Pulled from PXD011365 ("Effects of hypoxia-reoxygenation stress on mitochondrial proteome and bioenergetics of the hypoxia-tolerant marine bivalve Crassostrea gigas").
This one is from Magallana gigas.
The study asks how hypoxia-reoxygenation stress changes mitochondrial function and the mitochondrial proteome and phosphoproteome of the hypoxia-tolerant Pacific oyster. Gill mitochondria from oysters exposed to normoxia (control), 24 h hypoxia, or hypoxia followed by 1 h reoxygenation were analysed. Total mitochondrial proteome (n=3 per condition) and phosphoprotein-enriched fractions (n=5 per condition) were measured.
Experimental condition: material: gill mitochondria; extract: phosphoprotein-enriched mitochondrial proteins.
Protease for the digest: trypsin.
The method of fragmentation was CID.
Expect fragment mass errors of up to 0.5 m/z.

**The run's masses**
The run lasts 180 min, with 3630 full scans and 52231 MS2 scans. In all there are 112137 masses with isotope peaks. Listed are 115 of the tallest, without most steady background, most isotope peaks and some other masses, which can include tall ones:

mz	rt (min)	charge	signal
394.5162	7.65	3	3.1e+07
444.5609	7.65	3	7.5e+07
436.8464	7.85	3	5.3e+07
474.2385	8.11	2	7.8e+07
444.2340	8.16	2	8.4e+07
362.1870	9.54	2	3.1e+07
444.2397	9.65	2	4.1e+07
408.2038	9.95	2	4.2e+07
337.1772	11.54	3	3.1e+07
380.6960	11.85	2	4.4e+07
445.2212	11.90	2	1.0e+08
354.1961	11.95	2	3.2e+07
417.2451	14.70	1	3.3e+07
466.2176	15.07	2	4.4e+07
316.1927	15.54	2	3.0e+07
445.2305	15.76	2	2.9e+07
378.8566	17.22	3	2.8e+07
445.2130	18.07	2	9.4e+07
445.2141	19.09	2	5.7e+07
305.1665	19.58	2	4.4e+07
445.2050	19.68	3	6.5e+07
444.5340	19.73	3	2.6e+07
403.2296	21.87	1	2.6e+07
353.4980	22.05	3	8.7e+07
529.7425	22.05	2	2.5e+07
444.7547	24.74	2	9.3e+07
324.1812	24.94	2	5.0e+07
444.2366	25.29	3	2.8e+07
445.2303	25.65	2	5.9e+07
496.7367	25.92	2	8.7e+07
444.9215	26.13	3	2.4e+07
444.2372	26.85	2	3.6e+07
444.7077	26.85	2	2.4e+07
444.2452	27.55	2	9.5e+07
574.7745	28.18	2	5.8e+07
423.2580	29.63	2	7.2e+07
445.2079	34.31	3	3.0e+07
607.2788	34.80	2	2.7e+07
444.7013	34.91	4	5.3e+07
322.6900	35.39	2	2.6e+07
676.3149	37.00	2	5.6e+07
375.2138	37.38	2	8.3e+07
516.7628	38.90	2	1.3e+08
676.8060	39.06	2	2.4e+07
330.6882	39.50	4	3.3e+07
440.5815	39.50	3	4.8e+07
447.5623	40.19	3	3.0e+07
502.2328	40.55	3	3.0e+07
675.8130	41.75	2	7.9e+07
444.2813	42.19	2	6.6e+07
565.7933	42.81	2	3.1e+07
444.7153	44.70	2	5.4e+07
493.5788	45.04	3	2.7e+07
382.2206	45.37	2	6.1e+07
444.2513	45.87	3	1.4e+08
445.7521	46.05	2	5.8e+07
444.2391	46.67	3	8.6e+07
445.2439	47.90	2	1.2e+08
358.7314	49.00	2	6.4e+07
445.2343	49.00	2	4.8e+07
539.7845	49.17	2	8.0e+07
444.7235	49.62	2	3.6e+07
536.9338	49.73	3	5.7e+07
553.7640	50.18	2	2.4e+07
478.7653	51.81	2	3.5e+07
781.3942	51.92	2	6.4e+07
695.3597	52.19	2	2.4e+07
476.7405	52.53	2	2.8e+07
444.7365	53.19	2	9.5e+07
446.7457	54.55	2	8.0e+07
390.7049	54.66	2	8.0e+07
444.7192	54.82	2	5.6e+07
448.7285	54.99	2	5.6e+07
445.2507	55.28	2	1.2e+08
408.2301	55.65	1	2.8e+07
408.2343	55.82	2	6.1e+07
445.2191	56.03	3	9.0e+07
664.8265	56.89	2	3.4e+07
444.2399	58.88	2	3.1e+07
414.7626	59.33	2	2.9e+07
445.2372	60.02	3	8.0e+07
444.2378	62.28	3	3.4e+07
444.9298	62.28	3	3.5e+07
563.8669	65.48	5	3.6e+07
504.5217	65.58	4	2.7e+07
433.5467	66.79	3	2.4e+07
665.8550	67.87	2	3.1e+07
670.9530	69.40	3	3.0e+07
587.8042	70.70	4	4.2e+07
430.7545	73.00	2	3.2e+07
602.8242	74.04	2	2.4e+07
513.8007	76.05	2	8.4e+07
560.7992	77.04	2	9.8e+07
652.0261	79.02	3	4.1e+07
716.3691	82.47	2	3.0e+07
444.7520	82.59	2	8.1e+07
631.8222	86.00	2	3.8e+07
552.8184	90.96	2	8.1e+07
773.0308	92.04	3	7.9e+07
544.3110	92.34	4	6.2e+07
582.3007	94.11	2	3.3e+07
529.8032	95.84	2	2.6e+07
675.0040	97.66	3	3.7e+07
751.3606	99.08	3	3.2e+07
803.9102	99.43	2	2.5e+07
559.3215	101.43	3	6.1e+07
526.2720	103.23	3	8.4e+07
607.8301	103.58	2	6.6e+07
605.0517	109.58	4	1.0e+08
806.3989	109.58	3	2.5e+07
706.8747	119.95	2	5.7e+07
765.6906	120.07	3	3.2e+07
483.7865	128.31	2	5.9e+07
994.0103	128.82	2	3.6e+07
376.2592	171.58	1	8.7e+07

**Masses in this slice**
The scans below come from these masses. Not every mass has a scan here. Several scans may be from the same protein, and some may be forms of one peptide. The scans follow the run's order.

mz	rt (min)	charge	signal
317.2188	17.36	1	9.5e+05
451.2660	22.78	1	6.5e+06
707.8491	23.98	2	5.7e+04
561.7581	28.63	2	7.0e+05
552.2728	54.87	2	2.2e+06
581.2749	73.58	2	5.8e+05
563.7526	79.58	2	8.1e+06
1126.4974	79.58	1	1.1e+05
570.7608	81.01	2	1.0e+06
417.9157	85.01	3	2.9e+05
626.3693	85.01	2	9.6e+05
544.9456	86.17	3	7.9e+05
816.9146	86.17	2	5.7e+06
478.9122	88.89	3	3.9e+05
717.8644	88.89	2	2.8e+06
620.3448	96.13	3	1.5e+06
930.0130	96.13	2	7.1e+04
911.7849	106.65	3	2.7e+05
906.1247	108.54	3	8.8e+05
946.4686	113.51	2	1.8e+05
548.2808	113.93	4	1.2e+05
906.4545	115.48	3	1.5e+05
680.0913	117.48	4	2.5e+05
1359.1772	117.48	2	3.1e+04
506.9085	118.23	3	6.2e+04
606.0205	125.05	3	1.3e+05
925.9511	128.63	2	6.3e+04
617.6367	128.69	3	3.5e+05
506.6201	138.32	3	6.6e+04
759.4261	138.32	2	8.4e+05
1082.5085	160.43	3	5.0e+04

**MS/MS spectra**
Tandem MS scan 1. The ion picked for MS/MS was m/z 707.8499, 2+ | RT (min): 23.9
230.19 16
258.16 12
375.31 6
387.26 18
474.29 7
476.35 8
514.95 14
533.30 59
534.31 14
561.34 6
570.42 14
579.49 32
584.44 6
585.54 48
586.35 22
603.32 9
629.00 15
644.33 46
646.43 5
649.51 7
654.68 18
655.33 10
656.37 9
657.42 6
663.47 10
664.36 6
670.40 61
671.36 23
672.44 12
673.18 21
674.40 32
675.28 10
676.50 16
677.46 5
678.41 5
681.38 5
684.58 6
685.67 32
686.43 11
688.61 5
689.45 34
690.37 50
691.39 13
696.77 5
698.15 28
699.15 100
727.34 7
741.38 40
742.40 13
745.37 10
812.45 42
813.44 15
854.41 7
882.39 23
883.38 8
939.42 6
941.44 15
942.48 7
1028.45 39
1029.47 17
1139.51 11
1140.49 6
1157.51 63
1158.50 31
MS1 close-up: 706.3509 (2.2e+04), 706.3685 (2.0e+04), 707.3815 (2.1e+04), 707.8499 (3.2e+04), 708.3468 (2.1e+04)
Suggested sequence: [+57.0215]-TVESEAAHGTVTR (65%)
Interpreted peaks: 375.31 y(3), 476.35 y(4), 533.30 y(5), 670.40 y(6), 741.38 y(7), 812.45 y(8), 941.44 y(9), 1028.45 y(10), 514.95 y(10)^2+, 1157.51 y(11), 579.49 y(11)^2+, 629.00 y(12)^2+, 258.16 b(2), 387.26 b(3), 474.29 b(4), 603.32 b(5), 674.40 b(6), 745.37 b(7), 882.39 b(8), 939.42 b(9), 1139.51 b(11), 727.34 b(7)-H2O, 230.19 a(2), 854.41 a(8), 570.42 b(11)^2+ or y(11)-H2O^2+, 699.15 precursor-H2O^2+, 534.31 y(5) 13C, 671.36 y(6) 13C, 675.28 b(6) 13C, 742.40 y(7) 13C, 813.44 y(8) 13C, 883.38 b(8) 13C, 942.48 y(9) 13C, 1029.47 y(10) 13C, 1158.50 y(11) 13C

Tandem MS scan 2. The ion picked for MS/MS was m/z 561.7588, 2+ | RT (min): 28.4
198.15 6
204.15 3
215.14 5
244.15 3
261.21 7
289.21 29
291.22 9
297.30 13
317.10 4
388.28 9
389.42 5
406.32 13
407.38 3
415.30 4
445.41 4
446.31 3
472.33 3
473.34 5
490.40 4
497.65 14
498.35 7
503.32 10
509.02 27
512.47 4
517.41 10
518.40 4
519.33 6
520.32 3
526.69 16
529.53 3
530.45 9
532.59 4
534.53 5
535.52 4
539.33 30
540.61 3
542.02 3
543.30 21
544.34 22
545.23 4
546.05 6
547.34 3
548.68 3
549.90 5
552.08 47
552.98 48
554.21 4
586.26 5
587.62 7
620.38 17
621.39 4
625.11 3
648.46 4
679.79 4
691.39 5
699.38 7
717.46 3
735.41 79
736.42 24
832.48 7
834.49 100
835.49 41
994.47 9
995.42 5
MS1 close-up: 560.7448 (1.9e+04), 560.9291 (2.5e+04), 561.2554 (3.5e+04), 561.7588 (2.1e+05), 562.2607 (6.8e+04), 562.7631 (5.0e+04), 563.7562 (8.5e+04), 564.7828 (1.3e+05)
Suggested sequence: [+57.0215]-AC[+57.0215]VDTIDSGK (85%)
Interpreted peaks: 204.15 y(2), 291.22 y(3), 406.32 y(4), 519.33 y(5), 620.38 y(6), 735.41 y(7), 834.49 y(8), 994.47 y(9), 497.65 y(9)^2+, 289.21 b(2), 503.32 b(4), 832.48 b(7), 586.26 b(5)-H2O, 699.38 b(6)-H2O, 261.21 a(2), 388.28 b(3) or y(4)-H2O, 552.98 precursor-H2O^2+, 407.38 y(4) 13C, 621.39 y(6) 13C, 736.42 y(7) 13C, 835.49 y(8) 13C, 995.42 y(9) 13C

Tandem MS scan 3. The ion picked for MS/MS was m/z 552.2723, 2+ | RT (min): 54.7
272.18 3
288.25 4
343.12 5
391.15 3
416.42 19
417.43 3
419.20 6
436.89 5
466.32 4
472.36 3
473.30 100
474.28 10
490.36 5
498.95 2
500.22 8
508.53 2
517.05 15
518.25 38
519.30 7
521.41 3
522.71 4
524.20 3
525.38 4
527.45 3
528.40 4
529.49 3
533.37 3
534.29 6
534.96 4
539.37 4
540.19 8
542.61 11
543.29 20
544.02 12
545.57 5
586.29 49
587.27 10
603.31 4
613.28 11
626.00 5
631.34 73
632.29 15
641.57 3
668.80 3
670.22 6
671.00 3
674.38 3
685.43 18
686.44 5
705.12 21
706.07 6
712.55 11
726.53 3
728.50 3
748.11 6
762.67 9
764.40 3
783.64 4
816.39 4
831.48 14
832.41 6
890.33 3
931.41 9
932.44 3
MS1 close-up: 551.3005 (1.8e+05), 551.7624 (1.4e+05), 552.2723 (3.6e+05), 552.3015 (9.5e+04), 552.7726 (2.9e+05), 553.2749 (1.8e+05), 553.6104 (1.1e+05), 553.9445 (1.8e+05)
Suggested sequence: ATDMVIPGN[+0.9840]GK (90%)
Interpreted peaks: 473.30 y(5), 586.29 y(6), 685.43 y(7), 816.39 y(8), 931.41 y(9), 517.05 y(10)^2+, 288.25 b(3), 419.20 b(4), 518.25 b(5), 631.34 b(6), 728.50 b(7), 500.22 b(5)-H2O, 613.28 b(6)-H2O, 391.15 a(4), 603.31 a(6), 543.29 precursor-H2O^2+, 474.28 y(5) 13C, 519.30 b(5) 13C, 587.27 y(6) 13C, 632.29 b(6) 13C, 686.44 y(7) 13C, 932.44 y(9) 13C

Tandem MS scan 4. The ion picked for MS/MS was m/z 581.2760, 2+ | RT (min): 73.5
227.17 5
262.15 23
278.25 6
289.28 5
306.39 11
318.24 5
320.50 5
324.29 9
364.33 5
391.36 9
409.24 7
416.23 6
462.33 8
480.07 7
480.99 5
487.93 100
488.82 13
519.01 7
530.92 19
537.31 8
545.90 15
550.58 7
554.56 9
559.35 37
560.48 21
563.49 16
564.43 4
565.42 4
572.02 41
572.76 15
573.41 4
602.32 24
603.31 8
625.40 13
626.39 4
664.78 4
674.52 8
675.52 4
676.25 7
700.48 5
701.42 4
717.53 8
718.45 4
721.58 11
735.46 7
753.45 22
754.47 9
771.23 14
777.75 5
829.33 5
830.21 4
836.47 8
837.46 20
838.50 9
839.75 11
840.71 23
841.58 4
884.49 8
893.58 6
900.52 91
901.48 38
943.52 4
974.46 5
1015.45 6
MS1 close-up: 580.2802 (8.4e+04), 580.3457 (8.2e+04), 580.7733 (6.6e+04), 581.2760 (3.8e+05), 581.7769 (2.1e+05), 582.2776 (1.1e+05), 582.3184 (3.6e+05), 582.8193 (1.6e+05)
Suggested sequence: TC[+57.0215]FQYAIMK (99%)
Interpreted peaks: 278.25 y(2), 391.36 y(3), 462.33 y(4), 625.40 y(5), 753.45 y(6), 900.52 y(7), 530.92 y(8)^2+, 262.15 b(2), 409.24 b(3), 537.31 b(4), 771.23 b(6), 884.49 b(7), 1015.45 b(8), 735.46 y(6)-H2O, 572.02 precursor-H2O^2+, 626.39 y(5) 13C, 754.47 y(6) 13C, 901.48 y(7) 13C

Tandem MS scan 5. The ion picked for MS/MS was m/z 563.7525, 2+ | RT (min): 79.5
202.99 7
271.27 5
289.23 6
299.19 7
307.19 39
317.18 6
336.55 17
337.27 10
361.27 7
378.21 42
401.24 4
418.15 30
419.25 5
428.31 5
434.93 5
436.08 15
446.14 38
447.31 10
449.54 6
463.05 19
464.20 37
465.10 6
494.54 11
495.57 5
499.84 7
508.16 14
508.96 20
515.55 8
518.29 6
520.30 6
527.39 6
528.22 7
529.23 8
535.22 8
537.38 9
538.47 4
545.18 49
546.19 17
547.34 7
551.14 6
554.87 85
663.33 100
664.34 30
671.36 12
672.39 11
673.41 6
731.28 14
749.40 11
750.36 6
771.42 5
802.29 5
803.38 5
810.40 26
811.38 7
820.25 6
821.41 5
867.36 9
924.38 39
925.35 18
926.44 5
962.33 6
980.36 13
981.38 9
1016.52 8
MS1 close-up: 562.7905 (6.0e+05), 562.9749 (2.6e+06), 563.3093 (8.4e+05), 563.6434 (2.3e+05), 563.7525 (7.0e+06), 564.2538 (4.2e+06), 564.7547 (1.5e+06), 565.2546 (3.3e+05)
Suggested sequence: SDGGFVWAC[+57.0215]K (99%)
Interpreted peaks: 307.19 y(2), 378.21 y(3), 663.33 y(5), 810.40 y(6), 867.36 y(7), 924.38 y(8), 463.05 y(8)^2+, 520.30 y(9)^2+, 202.99 b(2), 317.18 b(4), 464.20 b(5), 749.40 b(7), 820.25 b(8), 980.36 b(9), 299.19 b(4)-H2O, 446.14 b(5)-H2O, 545.18 b(6)-H2O, 731.28 b(7)-H2O, 802.29 b(8)-H2O, 962.33 b(9)-H2O, 535.22 a(6), 554.87 precursor-H2O^2+, 447.31 b(5)-H2O 13C, 465.10 b(5) 13C, 546.19 b(6)-H2O 13C, 664.34 y(5) 13C, 750.36 b(7) 13C, 811.38 y(6) 13C, 925.35 y(8) 13C, 981.38 b(9) 13C

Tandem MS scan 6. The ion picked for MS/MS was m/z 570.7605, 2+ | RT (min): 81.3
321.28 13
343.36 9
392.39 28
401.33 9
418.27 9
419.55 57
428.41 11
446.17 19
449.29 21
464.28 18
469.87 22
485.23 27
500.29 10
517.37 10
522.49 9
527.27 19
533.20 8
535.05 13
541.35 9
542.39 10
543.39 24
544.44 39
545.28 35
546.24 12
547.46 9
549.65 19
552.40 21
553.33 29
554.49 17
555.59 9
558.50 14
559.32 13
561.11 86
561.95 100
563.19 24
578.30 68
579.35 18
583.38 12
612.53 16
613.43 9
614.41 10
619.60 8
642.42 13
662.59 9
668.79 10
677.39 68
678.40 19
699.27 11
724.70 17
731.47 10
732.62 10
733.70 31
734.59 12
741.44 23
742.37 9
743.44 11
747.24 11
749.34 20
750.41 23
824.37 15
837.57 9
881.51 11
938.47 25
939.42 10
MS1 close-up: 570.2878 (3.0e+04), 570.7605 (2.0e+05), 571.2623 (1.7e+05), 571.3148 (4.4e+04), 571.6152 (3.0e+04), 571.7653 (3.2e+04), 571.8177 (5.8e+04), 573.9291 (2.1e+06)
Relative to scan 5, this peptide measures about 14.02 Da heavier. Shared peaks include scan 5's b(5) and b(7). Shifted by that mass: that scan's y(2) to 321.28, y(5) to 677.39, y(6) to 824.37, y(7) to 881.51, y(8) to 938.47.
Suggested sequence: SDGGFVWAC[+71.0371]K (75%)
Interpreted peaks: 321.28 y(2), 578.30 y(4), 677.39 y(5), 824.37 y(6), 881.51 y(7), 938.47 y(8), 469.87 y(8)^2+, 464.28 b(5), 749.34 b(7), 446.17 b(5)-H2O, 561.95 precursor-H2O^2+, 579.35 y(4) 13C, 678.40 y(5) 13C, 939.42 y(8) 13C

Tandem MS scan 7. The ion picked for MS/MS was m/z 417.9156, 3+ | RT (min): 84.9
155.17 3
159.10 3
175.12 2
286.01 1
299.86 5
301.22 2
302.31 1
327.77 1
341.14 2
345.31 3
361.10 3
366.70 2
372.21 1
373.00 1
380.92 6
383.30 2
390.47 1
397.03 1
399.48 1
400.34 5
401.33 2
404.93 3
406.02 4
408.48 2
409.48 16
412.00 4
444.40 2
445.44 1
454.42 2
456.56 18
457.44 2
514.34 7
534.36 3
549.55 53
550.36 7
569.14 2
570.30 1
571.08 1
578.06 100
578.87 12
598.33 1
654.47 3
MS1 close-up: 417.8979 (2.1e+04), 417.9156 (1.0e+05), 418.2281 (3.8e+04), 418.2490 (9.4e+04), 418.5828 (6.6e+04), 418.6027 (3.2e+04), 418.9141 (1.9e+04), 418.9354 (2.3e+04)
Suggested sequence: PGWTRPIVIGR (99%)
Interpreted peaks: 345.31 y(3), 444.40 y(4), 654.47 y(6), 406.02 y(7)^2+, 456.56 y(8)^2+, 549.55 y(9)^2+, 578.06 y(10)^2+, 155.17 b(2), 341.14 b(3), 299.86 b(5)^2+, 404.93 b(7)^2+, 454.42 b(8)^2+, 159.10 immonium W

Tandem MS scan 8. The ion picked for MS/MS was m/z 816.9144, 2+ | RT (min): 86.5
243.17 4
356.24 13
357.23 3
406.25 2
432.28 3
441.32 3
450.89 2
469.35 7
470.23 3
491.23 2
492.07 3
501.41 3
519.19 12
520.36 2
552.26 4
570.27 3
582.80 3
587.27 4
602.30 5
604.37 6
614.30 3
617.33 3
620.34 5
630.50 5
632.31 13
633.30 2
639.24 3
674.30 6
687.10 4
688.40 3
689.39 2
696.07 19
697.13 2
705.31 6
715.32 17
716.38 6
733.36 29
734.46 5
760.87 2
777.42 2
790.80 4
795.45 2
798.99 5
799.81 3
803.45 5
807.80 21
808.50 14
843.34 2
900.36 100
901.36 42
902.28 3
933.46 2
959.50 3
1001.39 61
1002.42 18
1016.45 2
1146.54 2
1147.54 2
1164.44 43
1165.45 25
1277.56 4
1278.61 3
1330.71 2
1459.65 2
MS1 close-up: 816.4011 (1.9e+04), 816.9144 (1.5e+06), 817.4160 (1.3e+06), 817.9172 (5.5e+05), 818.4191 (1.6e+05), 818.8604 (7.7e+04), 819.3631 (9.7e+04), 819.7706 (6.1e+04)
Suggested sequence: LELIYTPEGGQEQR (99%)
Interpreted peaks: 432.28 y(3), 617.33 y(5), 674.30 y(6), 803.45 y(7), 900.36 y(8), 1001.39 y(9), 501.41 y(9)^2+, 1164.44 y(10), 582.80 y(10)^2+, 1277.56 y(11), 639.24 y(11)^2+, 696.07 y(12)^2+, 243.17 b(2), 356.24 b(3), 469.35 b(4), 632.31 b(5), 733.36 b(6), 959.50 b(8), 1016.45 b(9), 1330.71 b(12), 1146.54 y(10)-H2O, 614.30 b(5)-H2O, 715.32 b(6)-H2O, 441.32 a(4), 604.37 a(5), 705.31 a(6), 807.80 precursor-H2O^2+, 357.23 b(3) 13C, 470.23 b(4) 13C, 633.30 b(5) 13C, 734.46 b(6) 13C, 901.36 y(8) 13C, 1002.42 y(9) 13C, 1165.45 y(10) 13C, 1278.61 y(11) 13C

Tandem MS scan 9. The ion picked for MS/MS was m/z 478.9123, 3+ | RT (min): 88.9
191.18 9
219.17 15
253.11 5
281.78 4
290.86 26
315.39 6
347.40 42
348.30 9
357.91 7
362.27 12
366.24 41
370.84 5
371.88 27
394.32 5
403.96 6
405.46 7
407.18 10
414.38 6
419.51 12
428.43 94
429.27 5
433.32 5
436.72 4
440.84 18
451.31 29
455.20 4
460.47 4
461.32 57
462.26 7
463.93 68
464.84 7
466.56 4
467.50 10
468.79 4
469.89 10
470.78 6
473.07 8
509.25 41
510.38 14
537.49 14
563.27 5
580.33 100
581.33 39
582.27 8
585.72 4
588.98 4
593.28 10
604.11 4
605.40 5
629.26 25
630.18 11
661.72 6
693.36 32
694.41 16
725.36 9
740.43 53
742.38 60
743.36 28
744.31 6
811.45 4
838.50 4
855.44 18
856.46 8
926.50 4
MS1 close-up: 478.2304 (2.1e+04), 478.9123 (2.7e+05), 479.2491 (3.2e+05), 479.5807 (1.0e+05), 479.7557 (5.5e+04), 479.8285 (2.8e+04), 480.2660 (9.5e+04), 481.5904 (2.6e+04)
Suggested sequence: LDGNNDLIAFSQK (99%)
Interpreted peaks: 362.27 y(3), 509.25 y(4), 580.33 y(5), 290.86 y(5)^2+, 693.36 y(6), 347.40 y(6)^2+, 403.96 y(7)^2+, 461.32 y(8)^2+, 629.26 b(6), 742.38 b(7), 371.88 b(7)^2+, 855.44 b(8), 428.43 b(8)^2+, 926.50 b(9), 463.93 b(9)^2+, 537.49 b(10)^2+, 563.27 y(5)-NH3, 725.36 b(7)-NH3, 419.51 b(8)-H2O^2+, 473.07 precursor-H2O^3+, 510.38 y(4) 13C, 581.33 y(5) 13C, 630.18 b(6) 13C, 694.41 y(6) 13C, 743.36 b(7) 13C, 856.46 b(8) 13C

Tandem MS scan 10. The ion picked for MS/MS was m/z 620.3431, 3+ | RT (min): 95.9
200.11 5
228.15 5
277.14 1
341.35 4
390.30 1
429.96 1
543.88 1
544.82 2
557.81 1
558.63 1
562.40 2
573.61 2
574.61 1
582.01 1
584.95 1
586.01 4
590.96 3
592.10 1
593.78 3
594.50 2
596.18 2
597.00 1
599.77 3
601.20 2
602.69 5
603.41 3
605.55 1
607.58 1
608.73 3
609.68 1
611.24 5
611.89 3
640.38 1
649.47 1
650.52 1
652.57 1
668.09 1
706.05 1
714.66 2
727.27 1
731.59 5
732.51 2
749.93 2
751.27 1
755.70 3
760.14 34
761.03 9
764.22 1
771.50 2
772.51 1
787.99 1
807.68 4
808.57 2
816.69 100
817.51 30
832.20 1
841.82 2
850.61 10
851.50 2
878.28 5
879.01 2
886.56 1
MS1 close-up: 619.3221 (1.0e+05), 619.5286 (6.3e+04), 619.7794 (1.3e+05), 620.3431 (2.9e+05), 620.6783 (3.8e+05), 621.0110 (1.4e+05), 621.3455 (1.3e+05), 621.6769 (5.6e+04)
Suggested sequence: NILGGTVFREPIIC[+71.0371]QK (70%)
Interpreted peaks: 602.69 y(9)^2+, 731.59 y(12)^2+, 760.14 y(13)^2+, 816.69 y(14)^2+, 228.15 b(2), 341.35 b(3), 593.78 y(9)-H2O^2+, 200.11 a(2)

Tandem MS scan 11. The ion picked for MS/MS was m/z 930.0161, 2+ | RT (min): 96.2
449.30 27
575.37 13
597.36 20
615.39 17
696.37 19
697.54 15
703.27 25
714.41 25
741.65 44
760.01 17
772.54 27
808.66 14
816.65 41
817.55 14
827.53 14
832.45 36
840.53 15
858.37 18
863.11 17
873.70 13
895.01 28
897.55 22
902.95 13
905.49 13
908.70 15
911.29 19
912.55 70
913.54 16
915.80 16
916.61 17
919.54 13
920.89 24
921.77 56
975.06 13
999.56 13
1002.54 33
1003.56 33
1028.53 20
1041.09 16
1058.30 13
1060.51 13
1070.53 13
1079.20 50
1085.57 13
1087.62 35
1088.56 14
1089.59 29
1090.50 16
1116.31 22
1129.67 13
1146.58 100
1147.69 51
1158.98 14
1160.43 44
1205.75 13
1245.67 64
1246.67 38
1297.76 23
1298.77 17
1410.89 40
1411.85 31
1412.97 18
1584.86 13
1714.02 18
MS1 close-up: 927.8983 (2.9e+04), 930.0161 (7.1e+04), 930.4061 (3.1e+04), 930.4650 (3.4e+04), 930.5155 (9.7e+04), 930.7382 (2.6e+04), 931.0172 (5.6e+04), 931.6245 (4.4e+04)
Suggested sequence: NILGGTVFREPIIC[+71.0371]QK (40%)
Interpreted peaks: 449.30 y(3), 772.54 y(6), 760.01 y(13)^2+, 816.65 y(14)^2+, 1087.62 b(10), 1297.76 b(12), 1410.89 b(13), 1584.86 b(14), 1070.53 b(10)-NH3, 920.89 precursor-H2O^2+, 1088.56 b(10) 13C, 1298.77 b(12) 13C, 1411.85 b(13) 13C

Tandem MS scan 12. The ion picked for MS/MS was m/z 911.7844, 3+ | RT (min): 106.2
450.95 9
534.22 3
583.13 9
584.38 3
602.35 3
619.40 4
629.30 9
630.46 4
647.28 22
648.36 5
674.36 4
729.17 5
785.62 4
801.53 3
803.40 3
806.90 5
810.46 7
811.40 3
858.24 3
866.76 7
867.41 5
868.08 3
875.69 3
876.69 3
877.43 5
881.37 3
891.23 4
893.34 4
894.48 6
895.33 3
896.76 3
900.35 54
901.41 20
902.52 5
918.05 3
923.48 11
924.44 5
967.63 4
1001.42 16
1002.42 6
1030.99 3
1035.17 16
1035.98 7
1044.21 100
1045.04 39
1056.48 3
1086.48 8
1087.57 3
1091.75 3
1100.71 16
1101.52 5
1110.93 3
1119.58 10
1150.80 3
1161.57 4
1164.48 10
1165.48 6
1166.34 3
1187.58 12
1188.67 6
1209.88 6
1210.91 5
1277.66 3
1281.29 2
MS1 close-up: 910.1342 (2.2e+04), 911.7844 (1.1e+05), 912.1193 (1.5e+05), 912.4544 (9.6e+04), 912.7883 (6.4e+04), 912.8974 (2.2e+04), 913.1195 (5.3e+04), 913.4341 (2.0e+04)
Relative to scan 8, this peptide measures about 1100.52 Da heavier. The peaks in common include that scan's y(6), y(7), y(8), y(9), y(10), y(10)^2+ and y(11).
Suggested sequence: ATDM[+15.9949]VIPGN[+0.9840]GKLELIYTPEGGQEQR (90%)
Interpreted peaks: 674.36 y(6), 803.40 y(7), 900.35 y(8), 450.95 y(8)^2+, 1001.42 y(9), 1164.48 y(10), 583.13 y(10)^2+, 1277.66 y(11), 1044.21 y(19)^2+, 1100.71 y(20)^2+, 1281.29 y(23)^2+, 534.22 b(5), 647.28 b(6), 1035.17 y(19)-H2O^2+, 629.30 b(6)-H2O, 630.46 b(6)-H2O 13C, 648.36 b(6) 13C, 901.41 y(8) 13C, 1002.42 y(9) 13C, 1165.48 y(10) 13C

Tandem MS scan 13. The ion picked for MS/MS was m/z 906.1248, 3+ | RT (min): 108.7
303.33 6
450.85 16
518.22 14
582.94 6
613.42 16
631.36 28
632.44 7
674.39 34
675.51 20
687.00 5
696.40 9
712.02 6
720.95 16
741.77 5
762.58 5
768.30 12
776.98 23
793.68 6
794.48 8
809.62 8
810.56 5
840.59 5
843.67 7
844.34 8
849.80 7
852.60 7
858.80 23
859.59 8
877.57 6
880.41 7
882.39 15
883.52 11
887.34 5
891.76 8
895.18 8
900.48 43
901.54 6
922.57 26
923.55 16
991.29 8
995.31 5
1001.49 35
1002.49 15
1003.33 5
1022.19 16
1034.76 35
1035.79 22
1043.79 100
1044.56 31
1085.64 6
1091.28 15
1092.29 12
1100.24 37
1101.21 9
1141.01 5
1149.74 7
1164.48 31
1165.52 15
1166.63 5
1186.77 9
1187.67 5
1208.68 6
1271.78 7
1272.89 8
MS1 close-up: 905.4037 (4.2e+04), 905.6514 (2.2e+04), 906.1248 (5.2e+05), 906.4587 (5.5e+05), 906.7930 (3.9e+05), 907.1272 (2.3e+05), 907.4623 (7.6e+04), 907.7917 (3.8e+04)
Compared with scan 8, the neutral mass is about 1083.54 Da heavier. The peaks in common include that scan's y(6), y(8), y(9), y(10) and y(10)^2+.
Suggested sequence: ATDMVIPGNGKLELIYTPEGGQEQR (90%)
Interpreted peaks: 303.33 y(2), 674.39 y(6), 900.48 y(8), 450.85 y(8)^2+, 1001.49 y(9), 1164.48 y(10), 582.94 y(10)^2+, 995.31 y(18)^2+, 1043.79 y(19)^2+, 1100.24 y(20)^2+, 1149.74 y(21)^2+, 1272.89 y(23)^2+, 518.22 b(5), 631.36 b(6), 776.98 b(15)^2+, 858.80 b(16)^2+, 1022.19 b(19)^2+, 1271.78 b(24)^2+, 687.00 y(12)-H2O^2+, 1034.76 y(19)-H2O^2+, 1091.28 y(20)-H2O^2+, 613.42 b(6)-H2O, 882.39 b(9)-NH3 or y(8)-H2O, 632.44 b(6) 13C, 901.54 y(8) 13C, 1002.49 y(9) 13C, 1165.52 y(10) 13C

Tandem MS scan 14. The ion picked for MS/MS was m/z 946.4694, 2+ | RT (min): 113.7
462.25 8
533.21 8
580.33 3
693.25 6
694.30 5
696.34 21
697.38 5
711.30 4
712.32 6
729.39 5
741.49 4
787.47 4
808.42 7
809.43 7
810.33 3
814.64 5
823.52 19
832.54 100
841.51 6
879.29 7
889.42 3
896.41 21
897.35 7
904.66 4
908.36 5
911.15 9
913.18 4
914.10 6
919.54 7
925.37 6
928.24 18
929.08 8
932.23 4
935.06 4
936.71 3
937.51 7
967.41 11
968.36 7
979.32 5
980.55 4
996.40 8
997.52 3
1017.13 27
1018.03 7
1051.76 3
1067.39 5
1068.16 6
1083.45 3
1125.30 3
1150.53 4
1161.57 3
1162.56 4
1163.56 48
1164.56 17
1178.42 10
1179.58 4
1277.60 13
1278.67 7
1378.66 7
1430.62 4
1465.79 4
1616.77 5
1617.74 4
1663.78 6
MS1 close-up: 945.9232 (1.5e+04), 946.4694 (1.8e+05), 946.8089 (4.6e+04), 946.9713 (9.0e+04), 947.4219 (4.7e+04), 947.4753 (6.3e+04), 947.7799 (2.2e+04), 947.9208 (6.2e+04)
Suggested sequence: [+57.0215]-GNPTSTNPVASIYAWTR (80%)
Interpreted peaks: 462.25 y(3), 533.21 y(4), 696.34 y(5), 809.43 y(6), 896.41 y(7), 967.41 y(8), 1163.56 y(10), 1277.60 y(11), 1378.66 y(12), 1465.79 y(13), 1663.78 y(15), 832.54 y(15)^2+, 889.42 y(16)^2+, 729.39 b(7), 925.37 b(9), 996.40 b(10), 1083.45 b(11), 1430.62 b(14), 1616.77 b(15), 879.29 y(7)-NH3, 823.52 y(15)-H2O^2+, 711.30 b(7)-H2O, 712.32 b(7)-NH3, 808.42 b(8)-H2O, 908.36 b(9)-NH3, 979.32 b(10)-NH3, 1178.42 b(12)-H2O, 937.51 precursor-H2O^2+, 697.38 y(5) 13C, 810.33 y(6) 13C, 968.36 y(8) 13C, 997.52 b(10) 13C, 1164.56 y(10) 13C, 1278.67 y(11) 13C, 1617.74 b(15) 13C

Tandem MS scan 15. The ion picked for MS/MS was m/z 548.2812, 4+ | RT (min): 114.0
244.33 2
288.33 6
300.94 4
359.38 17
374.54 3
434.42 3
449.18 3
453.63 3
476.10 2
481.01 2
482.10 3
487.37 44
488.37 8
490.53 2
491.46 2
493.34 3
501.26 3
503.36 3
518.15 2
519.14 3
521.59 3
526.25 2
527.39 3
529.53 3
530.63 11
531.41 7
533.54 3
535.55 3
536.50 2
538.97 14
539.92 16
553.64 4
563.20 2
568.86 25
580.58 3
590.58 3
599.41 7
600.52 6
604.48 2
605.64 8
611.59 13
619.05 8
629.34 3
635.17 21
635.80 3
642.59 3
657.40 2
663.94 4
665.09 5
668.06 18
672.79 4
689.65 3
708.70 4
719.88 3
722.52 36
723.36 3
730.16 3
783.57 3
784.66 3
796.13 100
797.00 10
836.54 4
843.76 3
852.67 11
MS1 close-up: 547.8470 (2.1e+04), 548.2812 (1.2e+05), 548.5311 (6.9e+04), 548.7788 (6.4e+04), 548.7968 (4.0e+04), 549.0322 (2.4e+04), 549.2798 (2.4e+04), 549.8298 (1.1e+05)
Suggested sequence: N[+0.9840]VKPEHYLNTMDFLQAIR (50%); or NVKPEHYLN[+0.9840]TMDFLQAIR (45%)
Localization is not certain.
Interpreted peaks for the leading candidate: 288.33 y(2), 359.38 y(3), 487.37 y(4), 599.41 b(10)^2+, 722.52 b(12)^2+, 796.13 b(13)^2+, 852.67 b(14)^2+, 568.86 b(14)^3+, 611.59 b(15)^3+, 635.17 b(16)^3+, 538.97 y(9)-H2O^2+, 539.92 b(9)-H2O^2+, 488.37 y(4) 13C

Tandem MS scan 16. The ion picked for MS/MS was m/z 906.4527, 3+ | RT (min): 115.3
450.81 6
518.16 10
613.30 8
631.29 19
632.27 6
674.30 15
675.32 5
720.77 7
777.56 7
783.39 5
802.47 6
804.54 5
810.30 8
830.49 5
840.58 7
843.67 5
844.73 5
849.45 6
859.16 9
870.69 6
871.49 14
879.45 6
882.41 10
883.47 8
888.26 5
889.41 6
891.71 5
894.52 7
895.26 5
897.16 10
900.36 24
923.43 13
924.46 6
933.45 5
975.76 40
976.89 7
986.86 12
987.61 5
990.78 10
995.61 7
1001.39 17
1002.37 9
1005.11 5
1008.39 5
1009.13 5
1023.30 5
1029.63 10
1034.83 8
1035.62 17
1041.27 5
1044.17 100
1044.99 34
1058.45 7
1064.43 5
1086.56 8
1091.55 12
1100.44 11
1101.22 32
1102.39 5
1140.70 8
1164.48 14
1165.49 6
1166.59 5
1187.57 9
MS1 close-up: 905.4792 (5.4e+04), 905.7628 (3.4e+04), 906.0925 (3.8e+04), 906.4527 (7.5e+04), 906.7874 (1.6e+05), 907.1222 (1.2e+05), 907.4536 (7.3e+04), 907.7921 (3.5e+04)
Compared with scan 13, the neutral mass is about 0.98 Da heavier. Shared peaks include that scan's b(6), b(16)^2+, y(6), y(9), y(10), y(18)^2+, y(19)^2+ and y(20)^2+.
Suggested sequence: ATDMVIPGN[+0.9840]GKLELIYTPEGGQEQR (75%)
Interpreted peaks: 674.30 y(6), 1001.39 y(9), 1164.48 y(10), 995.61 y(18)^2+, 1044.17 y(19)^2+, 1100.44 y(20)^2+, 518.16 b(5), 631.29 b(6), 777.56 b(15)^2+, 859.16 b(16)^2+, 1091.55 y(20)-H2O^2+, 613.30 b(6)-H2O, 882.41 b(9)-H2O or y(8)-H2O, 900.36 y(8) or b(9), 632.27 b(6) 13C, 675.32 y(6) 13C, 1002.37 y(9) 13C, 1165.49 y(10) 13C

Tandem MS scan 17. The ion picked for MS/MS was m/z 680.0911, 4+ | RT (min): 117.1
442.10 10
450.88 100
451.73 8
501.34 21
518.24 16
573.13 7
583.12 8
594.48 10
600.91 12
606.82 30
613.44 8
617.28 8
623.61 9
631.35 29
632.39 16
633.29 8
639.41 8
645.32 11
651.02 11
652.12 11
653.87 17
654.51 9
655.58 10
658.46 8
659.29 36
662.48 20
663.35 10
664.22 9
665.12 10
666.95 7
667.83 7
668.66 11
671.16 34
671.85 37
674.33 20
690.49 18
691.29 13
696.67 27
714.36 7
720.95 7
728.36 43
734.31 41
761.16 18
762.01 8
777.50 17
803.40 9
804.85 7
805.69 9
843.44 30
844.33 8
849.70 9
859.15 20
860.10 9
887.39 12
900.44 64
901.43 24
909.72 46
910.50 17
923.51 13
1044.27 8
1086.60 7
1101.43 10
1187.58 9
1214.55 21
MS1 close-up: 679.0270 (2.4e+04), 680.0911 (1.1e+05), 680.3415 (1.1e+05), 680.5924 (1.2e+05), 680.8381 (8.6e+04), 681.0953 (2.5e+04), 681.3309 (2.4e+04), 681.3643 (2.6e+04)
Compared with scan 13, this peptide measures about 0.98 Da heavier. Shared peaks include scan 13's b(5), b(6), b(16)^2+, y(6) and y(19)^2+.
Suggested sequence: ATDMVIPGN[+0.9840]GKLELIYTPEGGQEQR (85%)
Interpreted peaks: 617.28 y(5), 674.33 y(6), 803.40 y(7), 645.32 y(17)^3+, 1044.27 y(19)^2+, 734.31 y(20)^3+, 518.24 b(5), 631.35 b(6), 728.36 b(7), 720.95 b(14)^2+, 777.50 b(15)^2+, 859.15 b(16)^2+, 613.44 b(6)-H2O, 450.88 y(8)^2+ or b(9)^2+, 900.44 y(8) or b(9), 909.72 y(16)^2+ or b(17)^2+

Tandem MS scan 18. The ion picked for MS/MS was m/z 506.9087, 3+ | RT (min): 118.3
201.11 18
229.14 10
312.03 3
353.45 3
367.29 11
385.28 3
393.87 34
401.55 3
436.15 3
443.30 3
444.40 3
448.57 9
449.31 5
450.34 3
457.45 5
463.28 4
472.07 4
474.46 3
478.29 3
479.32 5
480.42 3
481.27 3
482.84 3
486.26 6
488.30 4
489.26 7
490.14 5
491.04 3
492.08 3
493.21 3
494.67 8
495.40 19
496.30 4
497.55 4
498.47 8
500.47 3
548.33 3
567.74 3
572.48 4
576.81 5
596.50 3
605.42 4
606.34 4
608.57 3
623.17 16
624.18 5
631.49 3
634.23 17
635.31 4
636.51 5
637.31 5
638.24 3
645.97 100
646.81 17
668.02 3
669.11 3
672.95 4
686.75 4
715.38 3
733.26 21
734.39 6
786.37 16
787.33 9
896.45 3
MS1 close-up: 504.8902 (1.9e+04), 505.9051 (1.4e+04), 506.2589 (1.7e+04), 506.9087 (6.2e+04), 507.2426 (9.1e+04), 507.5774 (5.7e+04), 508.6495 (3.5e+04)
Suggested sequence: DIFEEVYQQGYK (99%)
Interpreted peaks: 495.40 y(4), 623.17 y(5), 786.37 y(6), 393.87 y(6)^2+, 443.30 y(7)^2+, 645.97 y(10)^2+, 229.14 b(2), 634.23 b(5), 733.26 b(6), 896.45 b(7), 448.57 b(7)^2+, 201.11 a(2), 367.29 y(3) or b(6)^2+, 496.30 y(4) 13C, 624.18 y(5) 13C, 635.31 b(5) 13C, 734.39 b(6) 13C, 787.33 y(6) 13C

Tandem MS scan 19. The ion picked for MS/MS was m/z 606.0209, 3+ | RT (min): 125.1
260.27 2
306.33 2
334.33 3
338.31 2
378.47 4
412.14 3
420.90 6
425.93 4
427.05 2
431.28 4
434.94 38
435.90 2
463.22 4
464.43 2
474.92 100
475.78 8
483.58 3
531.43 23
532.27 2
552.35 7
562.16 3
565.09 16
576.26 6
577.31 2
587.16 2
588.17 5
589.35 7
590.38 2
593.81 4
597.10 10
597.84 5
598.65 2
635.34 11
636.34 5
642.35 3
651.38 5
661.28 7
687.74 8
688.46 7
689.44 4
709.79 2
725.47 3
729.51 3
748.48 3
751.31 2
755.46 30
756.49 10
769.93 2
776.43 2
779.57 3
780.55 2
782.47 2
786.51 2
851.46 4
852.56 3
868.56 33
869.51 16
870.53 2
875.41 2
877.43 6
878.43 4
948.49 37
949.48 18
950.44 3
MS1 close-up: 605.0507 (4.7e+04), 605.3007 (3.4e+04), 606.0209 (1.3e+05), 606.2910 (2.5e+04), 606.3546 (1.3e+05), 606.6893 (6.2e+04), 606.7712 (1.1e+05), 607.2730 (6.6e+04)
Suggested sequence: [+57.0215]-IKETLILPYVDVDLK (65%); or IK[+57.0215]ETLILPYVDVDLK (5%)
Localization is not certain.
Interpreted peaks for the leading candidate: 260.27 y(2), 589.35 y(5), 688.46 y(6), 851.46 y(7), 948.49 y(8), 474.92 y(8)^2+, 531.43 y(9)^2+, 642.35 b(5), 755.46 b(6), 868.56 b(7), 434.94 b(7)^2+, 565.09 b(9)^2+, 635.34 y(11)-H2O^2+, 590.38 y(5) 13C, 689.44 y(6) 13C, 756.49 b(6) 13C, 869.51 b(7) 13C, 949.48 y(8) 13C

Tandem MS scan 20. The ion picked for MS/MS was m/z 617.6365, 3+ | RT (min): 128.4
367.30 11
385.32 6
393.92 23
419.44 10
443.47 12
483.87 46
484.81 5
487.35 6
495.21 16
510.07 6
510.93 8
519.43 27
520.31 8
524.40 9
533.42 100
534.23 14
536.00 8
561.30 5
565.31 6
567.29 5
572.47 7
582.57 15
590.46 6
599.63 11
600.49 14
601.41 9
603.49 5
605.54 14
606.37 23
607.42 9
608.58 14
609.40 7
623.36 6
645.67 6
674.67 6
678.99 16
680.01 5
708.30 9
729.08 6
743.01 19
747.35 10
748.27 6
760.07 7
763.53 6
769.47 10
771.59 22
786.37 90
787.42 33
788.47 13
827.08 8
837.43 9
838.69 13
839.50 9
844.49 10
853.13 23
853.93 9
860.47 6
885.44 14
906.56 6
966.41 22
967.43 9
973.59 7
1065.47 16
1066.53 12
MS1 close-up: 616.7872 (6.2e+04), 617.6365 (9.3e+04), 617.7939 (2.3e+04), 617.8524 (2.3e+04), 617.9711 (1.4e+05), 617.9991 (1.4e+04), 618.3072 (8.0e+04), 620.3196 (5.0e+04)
Suggested sequence: [+57.0215]-FKDIFEEVYQQGYK (45%); or FKD[+57.0215]IFEEVYQQGYK (15%); or FK[+57.0215]DIFEEVYQQGYK (10%)
Localization is not certain.
Interpreted peaks for the leading candidate: 367.30 y(3), 495.21 y(4), 623.36 y(5), 786.37 y(6), 393.92 y(6)^2+, 885.44 y(7), 443.47 y(7)^2+, 572.47 y(9)^2+, 760.07 y(12)^2+, 561.30 b(4), 708.30 b(5), 837.43 b(6), 419.44 b(6)^2+, 966.41 b(7), 483.87 b(7)^2+, 1065.47 b(8), 533.42 b(8)^2+, 678.99 b(10)^2+, 743.01 b(11)^2+, 771.59 b(12)^2+, 853.13 b(13)^2+, 524.40 b(8)-H2O^2+, 787.42 y(6) 13C, 967.43 b(7) 13C, 1066.53 b(8) 13C

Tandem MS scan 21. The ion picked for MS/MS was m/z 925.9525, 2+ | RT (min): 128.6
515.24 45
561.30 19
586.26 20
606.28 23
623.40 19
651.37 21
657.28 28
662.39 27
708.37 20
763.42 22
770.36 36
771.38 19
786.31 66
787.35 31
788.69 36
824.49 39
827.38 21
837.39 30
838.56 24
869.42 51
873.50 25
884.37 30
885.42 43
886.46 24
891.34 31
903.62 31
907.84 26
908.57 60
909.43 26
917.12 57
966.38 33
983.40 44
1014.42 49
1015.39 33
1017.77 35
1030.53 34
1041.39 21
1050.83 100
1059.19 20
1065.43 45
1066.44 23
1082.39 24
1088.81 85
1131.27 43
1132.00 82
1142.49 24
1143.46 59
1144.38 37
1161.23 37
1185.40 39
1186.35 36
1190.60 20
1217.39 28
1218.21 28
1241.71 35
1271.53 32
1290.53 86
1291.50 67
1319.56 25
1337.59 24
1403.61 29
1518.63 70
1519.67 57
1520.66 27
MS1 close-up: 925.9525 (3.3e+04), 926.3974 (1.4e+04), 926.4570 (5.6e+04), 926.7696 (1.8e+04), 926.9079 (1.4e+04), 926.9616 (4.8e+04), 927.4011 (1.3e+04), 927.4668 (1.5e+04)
Relative to scan 18, this peptide measures about 332.19 Da heavier. The peaks in common include that scan's y(5) and y(6). Shifted by that mass: that scan's b(2) to 561.30 (b(4) here), b(5) to 966.38 (b(7) here), b(6) to 1065.43 (b(8) here).
Suggested sequence: [+57.0215]-FKDIFEEVYQQGYK (65%); or FK[+57.0215]DIFEEVYQQGYK (5%)
Localization is not certain.
Interpreted peaks for the leading candidate: 623.40 y(5), 786.31 y(6), 885.42 y(7), 1014.42 y(8), 1143.46 y(9), 1290.53 y(10), 1403.61 y(11), 1518.63 y(12), 561.30 b(4), 708.37 b(5), 837.39 b(6), 966.38 b(7), 1065.43 b(8), 917.12 precursor-H2O^2+, 787.35 y(6) 13C, 886.46 y(7) 13C, 1015.39 y(8) 13C, 1066.44 b(8) 13C, 1144.38 y(9) 13C, 1291.50 y(10) 13C, 1519.67 y(12) 13C

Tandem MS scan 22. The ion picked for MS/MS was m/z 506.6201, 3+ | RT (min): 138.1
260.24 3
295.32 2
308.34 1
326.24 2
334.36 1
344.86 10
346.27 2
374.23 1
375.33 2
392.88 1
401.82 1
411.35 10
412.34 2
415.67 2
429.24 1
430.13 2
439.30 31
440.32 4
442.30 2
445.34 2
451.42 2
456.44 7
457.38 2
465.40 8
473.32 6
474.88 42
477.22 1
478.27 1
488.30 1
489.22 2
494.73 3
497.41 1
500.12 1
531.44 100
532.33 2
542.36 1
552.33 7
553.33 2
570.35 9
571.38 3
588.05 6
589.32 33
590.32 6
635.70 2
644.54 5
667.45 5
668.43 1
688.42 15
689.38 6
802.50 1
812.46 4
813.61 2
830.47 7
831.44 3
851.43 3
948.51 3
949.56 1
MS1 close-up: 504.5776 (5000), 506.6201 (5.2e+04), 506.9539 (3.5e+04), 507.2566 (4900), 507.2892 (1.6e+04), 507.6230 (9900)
Suggested sequence: ETLILPYVDVDLK (99%)
Interpreted peaks: 260.24 y(2), 375.33 y(3), 589.32 y(5), 295.32 y(5)^2+, 688.42 y(6), 344.86 y(6)^2+, 851.43 y(7), 948.51 y(8), 474.88 y(8)^2+, 531.44 y(9)^2+, 588.05 y(10)^2+, 644.54 y(11)^2+, 570.35 b(5), 667.45 b(6), 830.47 b(7), 415.67 b(7)^2+, 465.40 b(8)^2+, 439.30 b(4)-H2O, 552.33 b(5)-H2O, 812.46 b(7)-H2O, 440.32 b(4)-H2O 13C, 553.33 b(5)-H2O 13C, 590.32 y(5) 13C, 668.43 b(6) 13C, 689.38 y(6) 13C, 813.61 b(7)-H2O 13C, 831.44 b(7) 13C, 949.56 y(8) 13C

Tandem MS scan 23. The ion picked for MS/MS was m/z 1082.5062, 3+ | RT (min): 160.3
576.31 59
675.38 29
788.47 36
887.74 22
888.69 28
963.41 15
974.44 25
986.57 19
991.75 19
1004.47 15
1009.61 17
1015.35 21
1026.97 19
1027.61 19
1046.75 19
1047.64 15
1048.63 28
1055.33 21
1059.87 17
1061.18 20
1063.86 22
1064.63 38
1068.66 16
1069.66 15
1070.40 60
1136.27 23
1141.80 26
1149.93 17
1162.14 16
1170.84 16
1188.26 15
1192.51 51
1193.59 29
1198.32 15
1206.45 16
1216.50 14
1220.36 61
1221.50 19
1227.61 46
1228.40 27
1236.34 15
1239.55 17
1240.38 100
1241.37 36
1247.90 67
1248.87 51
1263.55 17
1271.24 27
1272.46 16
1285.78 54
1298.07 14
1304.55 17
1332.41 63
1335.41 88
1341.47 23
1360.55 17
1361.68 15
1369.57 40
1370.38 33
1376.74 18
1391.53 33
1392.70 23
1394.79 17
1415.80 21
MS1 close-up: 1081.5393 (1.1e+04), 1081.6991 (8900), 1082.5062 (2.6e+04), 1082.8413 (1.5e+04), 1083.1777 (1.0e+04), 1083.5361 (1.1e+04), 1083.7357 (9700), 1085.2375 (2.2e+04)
Suggested sequence: NYDGDVQSDVVAQGYGSLGLMTSVLVC[+57.0215]PDGK via the M+1 peak (60%); or NYDGDVQSDVVAQ[+0.9840]GYGSLGLMTSVLVC[+57.0215]PDGK (25%)
A deamidated peptide is hard to tell from a heavier isotope of the unmodified one.
Interpreted peaks for the leading candidate: 576.31 y(5), 675.38 y(6), 788.47 y(7), 974.44 y(9), 1376.74 y(13), 991.75 y(19)^2+, 1026.97 y(20)^2+, 1192.51 b(11), 1263.55 b(12), 1391.53 b(13), 963.41 b(19)^2+, 1136.27 b(22)^2+, 1285.78 b(25)^2+, 1335.41 b(26)^2+, 1220.36 b(24)-H2O^2+, 1193.59 b(11) 13C, 1392.70 b(13) 13C

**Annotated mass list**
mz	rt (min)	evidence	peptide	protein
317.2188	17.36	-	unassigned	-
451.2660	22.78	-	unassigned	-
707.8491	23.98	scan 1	[+57.0215]-TVESEAAHGTVTR (uncertain)	Isocitrate dehydrogenase [NADP] (K1RZE2), if the peptide is right
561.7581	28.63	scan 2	[+57.0215]-AC[+57.0215]VDTIDSGK	Isocitrate dehydrogenase [NADP] (K1RZE2)
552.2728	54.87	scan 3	ATDMVIPGN[+0.9840]GK	Isocitrate dehydrogenase [NADP] (K1RZE2)
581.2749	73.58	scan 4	TC[+57.0215]FQYAIMK	Isocitrate dehydrogenase [NADP] (K1RZE2)
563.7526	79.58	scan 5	SDGGFVWAC[+57.0215]K	Isocitrate dehydrogenase [NADP] (K1RZE2)
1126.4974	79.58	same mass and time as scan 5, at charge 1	SDGGFVWAC[+57.0215]K	Isocitrate dehydrogenase [NADP] (K1RZE2)
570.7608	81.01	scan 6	SDGGFVWAC[+71.0371]K (uncertain)	Isocitrate dehydrogenase [NADP] (K1RZE2), if the peptide is right
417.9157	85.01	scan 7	PGWTRPIVIGR	Isocitrate dehydrogenase [NADP] (K1RZE2)
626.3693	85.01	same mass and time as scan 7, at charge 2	PGWTRPIVIGR	Isocitrate dehydrogenase [NADP] (K1RZE2)
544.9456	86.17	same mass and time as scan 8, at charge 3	LELIYTPEGGQEQR	Isocitrate dehydrogenase [NADP] (K1RZE2)
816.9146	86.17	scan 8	LELIYTPEGGQEQR	Isocitrate dehydrogenase [NADP] (K1RZE2)
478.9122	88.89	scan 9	LDGNNDLIAFSQK	Isocitrate dehydrogenase [NADP] (K1RZE2)
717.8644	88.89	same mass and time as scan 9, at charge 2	LDGNNDLIAFSQK	Isocitrate dehydrogenase [NADP] (K1RZE2)
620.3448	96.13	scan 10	NILGGTVFREPIIC[+71.0371]QK (uncertain)	Isocitrate dehydrogenase [NADP] (K1RZE2), if the peptide is right
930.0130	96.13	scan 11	NILGGTVFREPIIC[+71.0371]QK (only a guess)	Isocitrate dehydrogenase [NADP] (K1RZE2), if the peptide is right
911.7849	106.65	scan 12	ATDM[+15.9949]VIPGN[+0.9840]GKLELIYTPEGGQEQR	Isocitrate dehydrogenase [NADP] (K1RZE2)
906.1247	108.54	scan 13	ATDMVIPGNGKLELIYTPEGGQEQR	Isocitrate dehydrogenase [NADP] (K1RZE2)
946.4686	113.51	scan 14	[+57.0215]-GNPTSTNPVASIYAWTR (uncertain)	Isocitrate dehydrogenase [NADP] (K1RZE2), if the peptide is right
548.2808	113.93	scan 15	N[+0.9840]VKPEHYLNTMDFLQAIR (site uncertain)	Isocitrate dehydrogenase [NADP] (K1RZE2)
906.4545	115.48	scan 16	ATDMVIPGN[+0.9840]GKLELIYTPEGGQEQR (uncertain)	Isocitrate dehydrogenase [NADP] (K1RZE2), if the peptide is right
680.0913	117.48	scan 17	ATDMVIPGN[+0.9840]GKLELIYTPEGGQEQR	Isocitrate dehydrogenase [NADP] (K1RZE2)
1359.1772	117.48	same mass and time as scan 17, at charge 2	ATDMVIPGN[+0.9840]GKLELIYTPEGGQEQR	Isocitrate dehydrogenase [NADP] (K1RZE2)
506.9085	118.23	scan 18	DIFEEVYQQGYK	Isocitrate dehydrogenase [NADP] (K1RZE2)
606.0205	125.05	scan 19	[+57.0215]-IKETLILPYVDVDLK (uncertain)	Isocitrate dehydrogenase [NADP] (K1RZE2), if the peptide is right
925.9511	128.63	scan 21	[+57.0215]-FKDIFEEVYQQGYK (uncertain)	Isocitrate dehydrogenase [NADP] (K1RZE2), if the peptide is right
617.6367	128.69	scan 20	[+57.0215]-FKDIFEEVYQQGYK (only a guess)	Isocitrate dehydrogenase [NADP] (K1RZE2), if the peptide is right
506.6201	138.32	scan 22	ETLILPYVDVDLK	Isocitrate dehydrogenase [NADP] (K1RZE2)
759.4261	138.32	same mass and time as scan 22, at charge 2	ETLILPYVDVDLK	Isocitrate dehydrogenase [NADP] (K1RZE2)
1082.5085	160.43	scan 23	NYDGDVQSDVVAQGYGSLGLMTSVLVC[+57.0215]PDGK via the M+1 peak (uncertain)	Isocitrate dehydrogenase [NADP] (K1RZE2), if the peptide is right

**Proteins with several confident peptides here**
- Scans 2, 3, 4, 5, 7, 8, 9, 12, 13, 15, 17, 18 and 22: 11 peptides of Isocitrate dehydrogenase [NADP] (CGI_10012610, K1RZE2, Magallana gigas). These scans cover residues 65-77, 159-169, 178-202, 231-239, 261-272, 297-306, 382-394, 398-407 and 421-438 of its 444 residues. Scans 1, 6, 10, 11, 14, 16, 19, 20, 21 and 23 may belong here too.